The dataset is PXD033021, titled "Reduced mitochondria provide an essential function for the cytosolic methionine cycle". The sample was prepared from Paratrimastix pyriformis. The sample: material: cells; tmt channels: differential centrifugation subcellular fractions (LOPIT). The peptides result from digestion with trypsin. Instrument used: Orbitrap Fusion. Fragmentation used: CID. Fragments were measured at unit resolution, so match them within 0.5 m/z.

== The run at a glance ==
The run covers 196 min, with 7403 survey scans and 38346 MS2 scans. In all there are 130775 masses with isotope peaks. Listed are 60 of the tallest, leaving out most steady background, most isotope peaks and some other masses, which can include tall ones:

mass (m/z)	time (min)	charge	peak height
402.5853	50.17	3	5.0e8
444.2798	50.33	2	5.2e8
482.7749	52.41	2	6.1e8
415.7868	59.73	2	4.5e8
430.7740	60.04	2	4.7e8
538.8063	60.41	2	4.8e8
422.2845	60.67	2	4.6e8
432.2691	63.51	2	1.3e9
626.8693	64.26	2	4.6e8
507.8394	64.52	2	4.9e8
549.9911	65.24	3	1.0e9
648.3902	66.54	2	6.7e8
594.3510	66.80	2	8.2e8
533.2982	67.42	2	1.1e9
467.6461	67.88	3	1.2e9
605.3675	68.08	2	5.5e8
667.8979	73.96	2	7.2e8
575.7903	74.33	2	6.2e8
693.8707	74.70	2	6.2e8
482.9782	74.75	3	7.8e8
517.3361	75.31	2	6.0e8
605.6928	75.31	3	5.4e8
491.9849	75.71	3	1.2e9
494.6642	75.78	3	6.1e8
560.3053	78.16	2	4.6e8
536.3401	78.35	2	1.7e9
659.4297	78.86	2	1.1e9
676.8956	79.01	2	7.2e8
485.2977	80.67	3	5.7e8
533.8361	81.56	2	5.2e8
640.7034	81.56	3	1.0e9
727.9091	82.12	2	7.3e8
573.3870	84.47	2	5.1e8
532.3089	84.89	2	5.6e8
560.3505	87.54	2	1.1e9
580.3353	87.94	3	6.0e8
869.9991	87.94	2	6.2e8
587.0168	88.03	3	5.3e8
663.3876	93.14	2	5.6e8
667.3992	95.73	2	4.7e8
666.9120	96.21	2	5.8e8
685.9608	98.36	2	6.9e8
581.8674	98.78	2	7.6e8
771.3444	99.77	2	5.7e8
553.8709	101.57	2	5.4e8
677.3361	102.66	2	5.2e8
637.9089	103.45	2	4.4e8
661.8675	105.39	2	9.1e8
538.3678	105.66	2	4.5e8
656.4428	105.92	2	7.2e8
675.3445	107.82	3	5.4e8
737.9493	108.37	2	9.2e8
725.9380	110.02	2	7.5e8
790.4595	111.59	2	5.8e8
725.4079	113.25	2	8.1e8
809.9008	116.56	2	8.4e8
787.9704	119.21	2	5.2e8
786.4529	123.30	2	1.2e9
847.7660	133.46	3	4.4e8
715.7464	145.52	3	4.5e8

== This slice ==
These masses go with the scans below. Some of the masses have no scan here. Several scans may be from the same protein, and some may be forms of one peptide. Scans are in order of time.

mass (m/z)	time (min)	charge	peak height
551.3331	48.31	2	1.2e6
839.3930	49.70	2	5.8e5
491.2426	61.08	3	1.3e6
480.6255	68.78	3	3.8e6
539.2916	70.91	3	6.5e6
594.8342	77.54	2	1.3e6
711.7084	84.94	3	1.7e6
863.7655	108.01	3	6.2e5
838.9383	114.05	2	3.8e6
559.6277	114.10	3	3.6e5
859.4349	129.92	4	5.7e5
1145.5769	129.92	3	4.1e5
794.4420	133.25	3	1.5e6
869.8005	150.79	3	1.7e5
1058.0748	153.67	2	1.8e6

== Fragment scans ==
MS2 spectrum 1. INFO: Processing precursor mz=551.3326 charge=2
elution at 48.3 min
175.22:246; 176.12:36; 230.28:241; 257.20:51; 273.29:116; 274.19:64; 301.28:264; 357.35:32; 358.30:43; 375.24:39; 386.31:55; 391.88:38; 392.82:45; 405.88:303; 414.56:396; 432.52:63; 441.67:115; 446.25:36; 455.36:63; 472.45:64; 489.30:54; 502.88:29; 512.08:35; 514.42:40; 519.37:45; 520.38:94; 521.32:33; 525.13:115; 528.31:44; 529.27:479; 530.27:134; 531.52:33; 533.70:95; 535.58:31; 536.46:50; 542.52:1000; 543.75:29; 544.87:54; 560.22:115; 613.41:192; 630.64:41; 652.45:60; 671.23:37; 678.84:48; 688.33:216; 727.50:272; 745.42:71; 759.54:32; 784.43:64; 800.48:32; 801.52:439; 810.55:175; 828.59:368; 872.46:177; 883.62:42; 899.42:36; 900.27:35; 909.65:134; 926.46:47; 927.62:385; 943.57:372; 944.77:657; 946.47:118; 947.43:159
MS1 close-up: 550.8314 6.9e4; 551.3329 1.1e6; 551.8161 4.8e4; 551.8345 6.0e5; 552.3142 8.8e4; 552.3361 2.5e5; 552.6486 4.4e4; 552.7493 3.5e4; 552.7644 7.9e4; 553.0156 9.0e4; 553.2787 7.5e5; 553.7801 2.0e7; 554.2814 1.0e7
Rank 1: [TMT6plex]-ALQANTVR, 0.99
Protein: Dedicator of cytokinesis protein 7 (PAPYR_8543, A0ABQ8UAH6)
Marked peaks:
* 175.22 = y1
* 257.20 = y2-NH3
* 273.29 = a1
* 301.28 = b1
* 357.35 = y3-H2O
* 358.30 = y3-NH3
* 375.24 = y3
* 386.31 = a2
* 489.30 = y4
* 514.42 = a3
* 542.52 = prec-H2O++
* 613.41 = b4
* 688.33 = y6
* 727.50 = b5
* 784.43 = y7-NH3
* 801.52 = y7
* 810.55 = b6-H2O
* 828.59 = b6
* 909.65 = b7-H2O
* 927.62 = b7

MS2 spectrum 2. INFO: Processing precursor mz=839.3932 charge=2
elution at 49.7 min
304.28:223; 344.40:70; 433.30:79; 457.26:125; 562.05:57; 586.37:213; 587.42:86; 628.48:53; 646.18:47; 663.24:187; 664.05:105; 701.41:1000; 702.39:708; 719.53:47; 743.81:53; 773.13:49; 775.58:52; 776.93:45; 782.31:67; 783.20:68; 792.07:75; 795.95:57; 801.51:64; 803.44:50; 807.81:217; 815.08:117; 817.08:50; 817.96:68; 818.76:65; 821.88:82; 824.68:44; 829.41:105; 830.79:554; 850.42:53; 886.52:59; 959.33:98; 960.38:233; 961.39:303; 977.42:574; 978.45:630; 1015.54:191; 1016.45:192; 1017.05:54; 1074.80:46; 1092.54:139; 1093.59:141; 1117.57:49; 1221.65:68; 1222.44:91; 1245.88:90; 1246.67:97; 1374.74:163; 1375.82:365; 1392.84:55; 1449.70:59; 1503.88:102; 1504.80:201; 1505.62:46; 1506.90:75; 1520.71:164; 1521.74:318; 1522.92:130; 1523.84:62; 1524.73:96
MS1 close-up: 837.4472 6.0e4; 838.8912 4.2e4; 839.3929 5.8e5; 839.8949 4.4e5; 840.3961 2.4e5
Rank 1: [TMT6plex]-GGLEDQGETEEER, 0.99
Protein: Dedicator of cytokinesis protein 7 (PAPYR_8543, A0ABQ8UAH6)
Marked peaks:
* 304.28 = y2
* 344.40 = b2
* 433.30 = y3
* 457.26 = b3
* 586.37 = b4
* 587.42 = b4 13C
* 646.18 = y5-NH3
* 663.24 = y5
* 664.05 = y5 13C
* 701.41 = b5
* 801.51 = a6
* 829.41 = b6
* 830.79 = prec-H2O++
* 886.52 = b7
* 959.33 = y8-H2O
* 960.38 = y8-NH3
* 977.42 = y8
* 1015.54 = b8
* 1092.54 = y9
* 1221.65 = y10
* 1374.74 = b11
* 1503.88 = b12

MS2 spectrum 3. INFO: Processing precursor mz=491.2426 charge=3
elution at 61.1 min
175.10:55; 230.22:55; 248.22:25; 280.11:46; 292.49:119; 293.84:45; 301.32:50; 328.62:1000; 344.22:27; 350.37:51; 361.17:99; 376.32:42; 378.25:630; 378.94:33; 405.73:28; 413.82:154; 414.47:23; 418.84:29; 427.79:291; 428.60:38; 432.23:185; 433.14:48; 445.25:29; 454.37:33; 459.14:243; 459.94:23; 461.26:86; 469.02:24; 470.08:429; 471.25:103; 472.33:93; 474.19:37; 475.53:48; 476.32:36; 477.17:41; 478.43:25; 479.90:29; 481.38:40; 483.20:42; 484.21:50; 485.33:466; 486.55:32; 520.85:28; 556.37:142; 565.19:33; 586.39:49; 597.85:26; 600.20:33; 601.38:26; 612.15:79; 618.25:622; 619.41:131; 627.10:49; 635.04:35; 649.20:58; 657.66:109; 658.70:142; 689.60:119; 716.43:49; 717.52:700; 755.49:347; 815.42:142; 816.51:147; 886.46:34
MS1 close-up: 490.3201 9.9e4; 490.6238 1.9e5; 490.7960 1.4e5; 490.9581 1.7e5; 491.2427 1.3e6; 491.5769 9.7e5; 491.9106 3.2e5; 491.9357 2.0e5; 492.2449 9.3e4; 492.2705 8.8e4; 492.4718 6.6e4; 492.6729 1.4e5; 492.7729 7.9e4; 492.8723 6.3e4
Rank 1: [TMT6plex]-AMGPMHEQWR, 0.99
Protein: Dedicator of cytokinesis protein 7 (PAPYR_8543, A0ABQ8UAH6)
Marked peaks:
* 175.10 = y1
* 301.32 = b1
* 328.62 = y7+++
* 361.17 = y2
* 378.25 = y5++
* 427.79 = b6++
* 432.23 = b2
* 433.14 = b2 13C
* 461.26 = a3
* 485.33 = prec-H2O+++
* 520.85 = y8++
* 556.37 = b8++
* 618.25 = y4
* 619.41 = y4 13C
* 717.52 = b5
* 755.49 = y5
* 886.46 = y6

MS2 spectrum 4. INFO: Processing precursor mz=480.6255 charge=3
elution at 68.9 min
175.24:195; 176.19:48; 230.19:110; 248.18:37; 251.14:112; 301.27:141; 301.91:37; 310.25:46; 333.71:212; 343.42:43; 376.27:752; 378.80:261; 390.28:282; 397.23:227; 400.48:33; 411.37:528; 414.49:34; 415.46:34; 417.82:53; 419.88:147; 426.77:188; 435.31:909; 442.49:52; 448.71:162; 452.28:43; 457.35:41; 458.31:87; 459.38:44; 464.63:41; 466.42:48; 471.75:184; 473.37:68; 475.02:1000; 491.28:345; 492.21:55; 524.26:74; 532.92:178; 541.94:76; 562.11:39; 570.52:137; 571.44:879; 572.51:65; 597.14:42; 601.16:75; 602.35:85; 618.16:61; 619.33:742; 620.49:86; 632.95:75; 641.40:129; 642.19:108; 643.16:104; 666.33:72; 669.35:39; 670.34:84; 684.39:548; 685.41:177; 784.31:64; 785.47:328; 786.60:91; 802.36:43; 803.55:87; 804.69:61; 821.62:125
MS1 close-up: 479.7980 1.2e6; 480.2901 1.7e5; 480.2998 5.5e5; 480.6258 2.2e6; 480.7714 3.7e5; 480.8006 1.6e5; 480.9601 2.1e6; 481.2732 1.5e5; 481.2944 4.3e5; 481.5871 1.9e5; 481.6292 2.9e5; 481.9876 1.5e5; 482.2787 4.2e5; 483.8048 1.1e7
Rank 1: [TMT6plex]-LVELHQDK[TMT6plex], 0.99
Protein: Dedicator of cytokinesis protein 7 (PAPYR_8543, A0ABQ8UAH6)
Marked peaks:
* 310.25 = y3++
* 333.71 = b4-H2O++ or y6+++
* 376.27 = y1
* 378.80 = y4++
* 411.37 = b5++
* 435.31 = y5++
* 473.37 = y2-H2O
* 491.28 = y2
* 492.21 = y2 13C
* 532.92 = b7++
* 571.44 = b3
* 572.51 = b3 13C
* 602.35 = y3-NH3
* 619.33 = y3
* 620.49 = y3 13C
* 684.39 = b4
* 685.41 = b4 13C
* 821.62 = b5

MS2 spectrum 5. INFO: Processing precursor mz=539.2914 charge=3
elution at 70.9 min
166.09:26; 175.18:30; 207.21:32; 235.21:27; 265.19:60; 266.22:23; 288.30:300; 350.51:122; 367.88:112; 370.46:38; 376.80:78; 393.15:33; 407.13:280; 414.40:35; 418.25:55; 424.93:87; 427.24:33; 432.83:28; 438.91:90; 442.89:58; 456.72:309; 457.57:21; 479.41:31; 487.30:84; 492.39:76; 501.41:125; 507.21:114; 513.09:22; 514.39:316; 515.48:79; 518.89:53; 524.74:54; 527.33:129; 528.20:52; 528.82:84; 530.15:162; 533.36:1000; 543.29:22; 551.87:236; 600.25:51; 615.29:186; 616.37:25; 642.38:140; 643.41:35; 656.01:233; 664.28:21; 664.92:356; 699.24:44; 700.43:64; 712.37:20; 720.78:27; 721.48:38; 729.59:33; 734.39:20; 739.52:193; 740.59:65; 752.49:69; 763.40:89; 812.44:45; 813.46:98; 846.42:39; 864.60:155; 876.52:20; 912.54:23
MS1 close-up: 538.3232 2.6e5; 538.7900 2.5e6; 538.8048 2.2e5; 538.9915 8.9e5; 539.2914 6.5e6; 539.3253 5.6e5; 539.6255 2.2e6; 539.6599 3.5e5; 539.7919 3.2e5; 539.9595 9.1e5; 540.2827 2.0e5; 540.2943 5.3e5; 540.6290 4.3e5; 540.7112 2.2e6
Rank 1: [TMT6plex]-LAEGYTHTPELR, 0.95
Protein: Dedicator of cytokinesis protein 7 (PAPYR_8543, A0ABQ8UAH6)
Marked peaks:
* 175.18 = y1
* 288.30 = y2
* 367.88 = y6-H2O++
* 376.80 = y6++
* 414.40 = b2
* 432.83 = b6++
* 501.41 = b7++
* 514.39 = y4
* 533.36 = prec-H2O+++
* 551.87 = b8++
* 615.29 = y5
* 616.37 = y5 13C
* 656.01 = b10-H2O++
* 664.92 = b10++
* 721.48 = b11++
* 752.49 = y6
* 763.40 = b5
* 864.60 = b6

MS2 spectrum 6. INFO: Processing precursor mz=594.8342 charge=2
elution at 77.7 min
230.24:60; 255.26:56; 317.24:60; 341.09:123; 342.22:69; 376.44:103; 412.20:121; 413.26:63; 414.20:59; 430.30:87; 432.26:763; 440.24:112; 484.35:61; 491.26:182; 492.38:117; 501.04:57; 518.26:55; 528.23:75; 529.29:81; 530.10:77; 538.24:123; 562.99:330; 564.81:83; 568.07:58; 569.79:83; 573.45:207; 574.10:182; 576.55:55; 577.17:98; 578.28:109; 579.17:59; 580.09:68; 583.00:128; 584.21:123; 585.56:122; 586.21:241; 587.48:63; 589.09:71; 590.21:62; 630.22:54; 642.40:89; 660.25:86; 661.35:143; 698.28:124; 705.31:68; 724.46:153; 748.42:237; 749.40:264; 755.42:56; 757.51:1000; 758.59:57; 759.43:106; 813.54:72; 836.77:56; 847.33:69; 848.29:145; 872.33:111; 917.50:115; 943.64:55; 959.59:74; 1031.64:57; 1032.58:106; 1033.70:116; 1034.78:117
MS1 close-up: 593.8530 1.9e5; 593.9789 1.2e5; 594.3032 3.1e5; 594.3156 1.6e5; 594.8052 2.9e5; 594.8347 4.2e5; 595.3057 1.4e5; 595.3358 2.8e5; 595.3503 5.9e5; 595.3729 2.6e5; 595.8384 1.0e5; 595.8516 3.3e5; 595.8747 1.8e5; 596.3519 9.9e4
Rank 1: [TMT6plex]-SLVLDC[Carbamidomethyl]PR, 0.99
Protein: Uncharacterized protein (PAPYR_2813, A0ABQ8UP51)
Marked peaks:
* 255.26 = y2-NH3
* 317.24 = b1
* 412.20 = b2-H2O
* 430.30 = b2
* 432.26 = y3
* 529.29 = b3
* 642.40 = b4
* 660.25 = y5
* 757.51 = b5
* 758.59 = b5 13C
* 759.43 = y6
* 872.33 = y7
* 917.50 = b6

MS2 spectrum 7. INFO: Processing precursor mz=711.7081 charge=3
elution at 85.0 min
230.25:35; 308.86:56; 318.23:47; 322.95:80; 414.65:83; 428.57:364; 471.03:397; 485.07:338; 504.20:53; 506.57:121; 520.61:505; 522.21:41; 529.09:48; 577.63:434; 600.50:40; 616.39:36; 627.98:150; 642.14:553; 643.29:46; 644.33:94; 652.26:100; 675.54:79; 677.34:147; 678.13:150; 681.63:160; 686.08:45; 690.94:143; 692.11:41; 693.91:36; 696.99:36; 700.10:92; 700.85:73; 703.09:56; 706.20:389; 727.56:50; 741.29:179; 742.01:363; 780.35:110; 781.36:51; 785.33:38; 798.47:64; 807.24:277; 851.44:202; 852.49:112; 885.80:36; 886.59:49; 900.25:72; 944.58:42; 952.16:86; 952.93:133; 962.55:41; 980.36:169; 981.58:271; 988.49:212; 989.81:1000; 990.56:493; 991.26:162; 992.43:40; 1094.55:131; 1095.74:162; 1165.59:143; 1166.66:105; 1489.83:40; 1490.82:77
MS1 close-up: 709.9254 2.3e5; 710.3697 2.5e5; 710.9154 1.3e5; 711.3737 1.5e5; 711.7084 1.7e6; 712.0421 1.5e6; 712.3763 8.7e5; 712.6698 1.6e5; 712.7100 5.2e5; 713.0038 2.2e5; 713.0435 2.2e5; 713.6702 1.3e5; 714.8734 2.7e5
Rank 1: [TMT6plex]-GK[TMT6plex]PNIANEAQMWC[Carbamidomethyl]R, 0.99
Protein: RNA ligase (PAPYR_6741, A0ABQ8UEM1)
Marked peaks:
* 318.23 = y2-NH3
* 322.95 = b2++
* 428.57 = b4++
* 485.07 = b5++
* 504.20 = y3-NH3
* 520.61 = b6++
* 577.63 = b7++
* 642.14 = b8++
* 644.33 = b2
* 652.26 = y4
* 677.34 = b9++
* 696.99 = y11++
* 741.29 = b10++ or b3
* 780.35 = y5
* 781.36 = y5 13C
* 807.24 = b11++
* 851.44 = y6
* 852.49 = y6 13C
* 900.25 = b12++
* 980.36 = y7 or b13++
* 1094.55 = y8
* 1165.59 = y9
* 1166.66 = y9 13C
* 1489.83 = y12

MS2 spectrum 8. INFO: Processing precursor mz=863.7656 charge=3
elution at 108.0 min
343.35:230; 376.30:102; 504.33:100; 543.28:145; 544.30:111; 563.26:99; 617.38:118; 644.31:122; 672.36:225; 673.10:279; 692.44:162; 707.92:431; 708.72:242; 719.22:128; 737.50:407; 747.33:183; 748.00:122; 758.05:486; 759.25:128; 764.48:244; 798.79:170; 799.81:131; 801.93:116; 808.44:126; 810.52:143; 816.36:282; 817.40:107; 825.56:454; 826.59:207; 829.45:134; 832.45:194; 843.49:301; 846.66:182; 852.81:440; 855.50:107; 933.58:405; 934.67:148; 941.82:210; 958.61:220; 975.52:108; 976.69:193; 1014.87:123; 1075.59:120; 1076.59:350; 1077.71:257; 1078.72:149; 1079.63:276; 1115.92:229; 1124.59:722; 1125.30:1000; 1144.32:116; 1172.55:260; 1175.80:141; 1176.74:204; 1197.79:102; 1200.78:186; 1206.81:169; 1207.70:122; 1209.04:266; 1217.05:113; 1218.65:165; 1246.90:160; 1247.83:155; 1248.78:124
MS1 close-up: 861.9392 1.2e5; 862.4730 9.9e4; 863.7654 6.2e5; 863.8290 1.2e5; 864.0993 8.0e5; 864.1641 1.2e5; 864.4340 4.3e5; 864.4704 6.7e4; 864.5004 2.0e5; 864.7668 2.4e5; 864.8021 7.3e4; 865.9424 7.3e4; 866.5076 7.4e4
Rank 1: [TMT6plex]-SC[Carbamidomethyl]LELNEMHAVTTQALQMQR, 0.99
Protein: Dedicator of cytokinesis protein 7 (PAPYR_8543, A0ABQ8UAH6)
Marked peaks:
* 672.36 = b9++
* 692.44 = y12++
* 707.92 = b10++
* 719.22 = b4
* 758.05 = y13++
* 832.45 = b5
* 975.52 = y8
* 1014.87 = b16++
* 1075.59 = b7
* 1076.59 = y9
* 1077.71 = y9 13C
* 1144.32 = b18++
* 1175.80 = y10

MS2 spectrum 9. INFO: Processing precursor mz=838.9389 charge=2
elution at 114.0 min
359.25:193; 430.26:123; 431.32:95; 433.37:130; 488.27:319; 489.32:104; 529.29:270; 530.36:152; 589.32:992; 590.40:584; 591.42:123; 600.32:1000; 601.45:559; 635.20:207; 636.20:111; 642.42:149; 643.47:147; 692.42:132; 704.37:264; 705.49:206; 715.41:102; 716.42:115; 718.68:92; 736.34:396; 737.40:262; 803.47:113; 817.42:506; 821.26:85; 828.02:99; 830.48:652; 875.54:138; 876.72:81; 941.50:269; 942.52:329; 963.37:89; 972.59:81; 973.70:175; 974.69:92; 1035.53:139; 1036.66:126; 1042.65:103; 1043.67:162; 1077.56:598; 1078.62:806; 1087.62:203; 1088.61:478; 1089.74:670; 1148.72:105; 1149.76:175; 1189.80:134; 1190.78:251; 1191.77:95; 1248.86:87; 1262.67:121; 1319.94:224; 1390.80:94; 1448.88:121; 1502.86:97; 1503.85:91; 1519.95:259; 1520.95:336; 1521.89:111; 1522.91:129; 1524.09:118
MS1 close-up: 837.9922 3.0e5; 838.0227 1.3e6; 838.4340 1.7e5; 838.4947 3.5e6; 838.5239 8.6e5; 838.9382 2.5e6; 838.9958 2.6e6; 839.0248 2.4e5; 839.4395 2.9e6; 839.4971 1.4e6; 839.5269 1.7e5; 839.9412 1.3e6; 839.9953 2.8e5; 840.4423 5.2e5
Rank 1: [TMT6plex]-EEFTPEDLAQLR, 0.99
Protein: Dedicator of cytokinesis protein 7 (PAPYR_8543, A0ABQ8UAH6)
Marked peaks:
* 359.25 = b1
* 488.27 = b2
* 489.32 = b2 13C
* 600.32 = y5
* 635.20 = b3
* 636.20 = b3 13C
* 715.41 = y6
* 736.34 = b4
* 941.50 = y8
* 1042.65 = y9
* 1077.56 = b7
* 1502.86 = b11
* 1503.85 = b11 13C

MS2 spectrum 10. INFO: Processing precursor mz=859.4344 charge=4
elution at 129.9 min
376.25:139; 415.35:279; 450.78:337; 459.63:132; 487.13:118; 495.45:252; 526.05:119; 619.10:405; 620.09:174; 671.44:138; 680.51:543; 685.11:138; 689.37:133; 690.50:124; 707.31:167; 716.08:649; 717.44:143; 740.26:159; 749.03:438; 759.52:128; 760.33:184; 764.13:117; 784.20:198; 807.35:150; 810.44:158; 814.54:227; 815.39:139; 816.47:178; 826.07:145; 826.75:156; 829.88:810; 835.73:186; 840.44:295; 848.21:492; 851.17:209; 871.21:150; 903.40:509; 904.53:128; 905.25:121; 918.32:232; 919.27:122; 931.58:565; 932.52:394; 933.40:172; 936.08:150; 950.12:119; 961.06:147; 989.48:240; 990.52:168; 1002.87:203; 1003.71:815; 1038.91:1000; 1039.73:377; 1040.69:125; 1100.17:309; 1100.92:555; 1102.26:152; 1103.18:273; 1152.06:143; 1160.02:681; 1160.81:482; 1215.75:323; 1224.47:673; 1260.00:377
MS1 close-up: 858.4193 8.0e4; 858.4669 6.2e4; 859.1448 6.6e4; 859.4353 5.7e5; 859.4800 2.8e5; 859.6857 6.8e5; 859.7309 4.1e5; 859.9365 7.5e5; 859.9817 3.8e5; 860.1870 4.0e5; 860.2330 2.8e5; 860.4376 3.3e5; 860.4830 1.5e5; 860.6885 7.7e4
Rank 1: [TMT6plex]-EGASDASAAQNQASIFTAQNLLQTYHEALR, 0.90
Protein: Dedicator of cytokinesis protein 7 (PAPYR_8543, A0ABQ8UAH6)
Marked peaks:
* 487.13 = b3
* 689.37 = b5
* 760.33 = b6
* 903.40 = y15++
* 918.32 = b8
* 919.27 = b8 13C
* 989.48 = b9
* 990.52 = b9 13C
* 1038.91 = y18++
* 1160.02 = y20++

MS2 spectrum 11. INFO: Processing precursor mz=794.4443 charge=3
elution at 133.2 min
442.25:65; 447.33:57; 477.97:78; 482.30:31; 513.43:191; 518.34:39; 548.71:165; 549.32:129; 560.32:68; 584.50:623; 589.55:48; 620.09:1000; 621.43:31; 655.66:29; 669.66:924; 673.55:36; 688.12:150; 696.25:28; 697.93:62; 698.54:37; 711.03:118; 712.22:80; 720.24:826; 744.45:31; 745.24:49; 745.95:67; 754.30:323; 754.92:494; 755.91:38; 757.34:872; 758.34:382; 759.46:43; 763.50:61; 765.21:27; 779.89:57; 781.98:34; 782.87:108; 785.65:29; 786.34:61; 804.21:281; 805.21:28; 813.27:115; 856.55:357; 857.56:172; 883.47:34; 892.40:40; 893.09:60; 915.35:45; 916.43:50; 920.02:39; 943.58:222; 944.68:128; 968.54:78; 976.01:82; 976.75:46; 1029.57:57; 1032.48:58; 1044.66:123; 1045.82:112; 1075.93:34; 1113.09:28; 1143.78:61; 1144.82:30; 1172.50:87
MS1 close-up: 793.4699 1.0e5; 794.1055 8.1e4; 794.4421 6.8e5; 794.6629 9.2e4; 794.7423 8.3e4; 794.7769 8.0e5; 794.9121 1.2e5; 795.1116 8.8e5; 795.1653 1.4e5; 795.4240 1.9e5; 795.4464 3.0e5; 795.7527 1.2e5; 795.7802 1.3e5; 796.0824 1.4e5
Rank 1: [TMT6plex]-QALQAAAAAAAAVTSVPAAAGASGR, 0.99
Protein: Dedicator of cytokinesis protein 7 (PAPYR_8543, A0ABQ8UAH6)
Marked peaks:
* 447.33 = y5
* 513.43 = b9++
* 518.34 = y6
* 584.50 = b11++
* 620.09 = b12++
* 669.66 = b13++
* 711.03 = b14-H2O++
* 720.24 = b14++
* 757.34 = y9
* 758.34 = y9 13C
* 763.50 = b15++
* 785.65 = y19++
* 804.21 = b16-H2O++
* 813.27 = b16++
* 856.55 = y10
* 857.56 = y10 13C
* 883.47 = b7
* 943.58 = y11
* 944.68 = y11 13C
* 1044.66 = y12
* 1143.78 = y13
* 1144.82 = y13 13C

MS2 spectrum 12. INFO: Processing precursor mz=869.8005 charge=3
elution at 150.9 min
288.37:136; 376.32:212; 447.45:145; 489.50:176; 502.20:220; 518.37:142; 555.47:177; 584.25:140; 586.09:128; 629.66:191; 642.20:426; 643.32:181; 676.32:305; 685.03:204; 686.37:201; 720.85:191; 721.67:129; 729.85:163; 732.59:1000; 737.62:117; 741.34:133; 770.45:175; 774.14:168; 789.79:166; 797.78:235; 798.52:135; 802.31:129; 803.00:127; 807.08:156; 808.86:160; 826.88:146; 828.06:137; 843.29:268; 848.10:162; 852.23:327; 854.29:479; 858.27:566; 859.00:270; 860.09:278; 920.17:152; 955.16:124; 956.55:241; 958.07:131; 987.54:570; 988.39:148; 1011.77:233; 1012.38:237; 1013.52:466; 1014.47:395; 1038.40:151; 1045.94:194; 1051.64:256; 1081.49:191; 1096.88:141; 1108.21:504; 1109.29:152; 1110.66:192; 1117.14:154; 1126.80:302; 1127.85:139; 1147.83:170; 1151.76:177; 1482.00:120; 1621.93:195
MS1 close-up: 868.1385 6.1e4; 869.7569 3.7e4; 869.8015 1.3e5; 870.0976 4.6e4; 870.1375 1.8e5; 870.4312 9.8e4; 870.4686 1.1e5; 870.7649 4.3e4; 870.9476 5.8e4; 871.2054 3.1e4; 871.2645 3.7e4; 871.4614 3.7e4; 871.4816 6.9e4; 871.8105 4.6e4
Rank 1: [TMT6plex]-LPDQLEALDGSILGGEQGPAELR, 0.90
Protein: Uncharacterized protein (PAPYR_2813, A0ABQ8UP51)
Marked peaks:
* 288.37 = y2
* 642.20 = y6
* 643.32 = y6 13C
* 685.03 = b11++
* 732.59 = b12-H2O++
* 770.45 = y7
* 826.88 = b14++
* 956.55 = y9
* 1012.38 = b18++
* 1013.52 = y10
* 1051.64 = b19-H2O++
* 1126.80 = y11
* 1127.85 = y11 13C
* 1151.76 = b21-H2O++
* 1482.00 = b12

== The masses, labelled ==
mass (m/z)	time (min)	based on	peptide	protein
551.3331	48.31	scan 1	[TMT6plex]-ALQANTVR	Dedicator of cytokinesis protein 7 (A0ABQ8UAH6)
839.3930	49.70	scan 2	[TMT6plex]-GGLEDQGETEEER	Dedicator of cytokinesis protein 7 (A0ABQ8UAH6)
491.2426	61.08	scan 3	[TMT6plex]-AMGPMHEQWR	Dedicator of cytokinesis protein 7 (A0ABQ8UAH6)
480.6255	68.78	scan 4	[TMT6plex]-LVELHQDK[TMT6plex]	Dedicator of cytokinesis protein 7 (A0ABQ8UAH6)
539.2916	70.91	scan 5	[TMT6plex]-LAEGYTHTPELR	Dedicator of cytokinesis protein 7 (A0ABQ8UAH6)
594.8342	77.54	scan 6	[TMT6plex]-SLVLDC[Carbamidomethyl]PR	Uncharacterized protein (A0ABQ8UP51)
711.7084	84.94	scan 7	[TMT6plex]-GK[TMT6plex]PNIANEAQMWC[Carbamidomethyl]R	RNA ligase (A0ABQ8UEM1)
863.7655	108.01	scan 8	[TMT6plex]-SC[Carbamidomethyl]LELNEMHAVTTQALQMQR	Dedicator of cytokinesis protein 7 (A0ABQ8UAH6)
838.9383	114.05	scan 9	[TMT6plex]-EEFTPEDLAQLR	Dedicator of cytokinesis protein 7 (A0ABQ8UAH6)
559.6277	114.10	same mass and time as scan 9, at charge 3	[TMT6plex]-EEFTPEDLAQLR	Dedicator of cytokinesis protein 7 (A0ABQ8UAH6)
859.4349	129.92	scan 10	[TMT6plex]-EGASDASAAQNQASIFTAQNLLQTYHEALR	Dedicator of cytokinesis protein 7 (A0ABQ8UAH6)
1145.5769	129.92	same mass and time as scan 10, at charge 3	[TMT6plex]-EGASDASAAQNQASIFTAQNLLQTYHEALR	Dedicator of cytokinesis protein 7 (A0ABQ8UAH6)
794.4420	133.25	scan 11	[TMT6plex]-QALQAAAAAAAAVTSVPAAAGASGR	Dedicator of cytokinesis protein 7 (A0ABQ8UAH6)
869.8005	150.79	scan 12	[TMT6plex]-LPDQLEALDGSILGGEQGPAELR	Uncharacterized protein (A0ABQ8UP51)
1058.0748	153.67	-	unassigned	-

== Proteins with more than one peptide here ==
- Scans 1, 2, 3, 4, 5, 8, 9, 10 and 11: 9 peptides of Dedicator of cytokinesis protein 7 (PAPYR_8543, A0ABQ8UAH6). These scans cover residues 343-350, 819-830, 837-844, 940-969, 1136-1145, 1176-1200, 1259-1270, 1282-1301 and 1330-1342 of its 1419 residues.
- Scans 6 and 12: 2 peptides of Uncharacterized protein (PAPYR_2813, A0ABQ8UP51). These scans cover residues 543-565 and 714-721 of its 780 residues.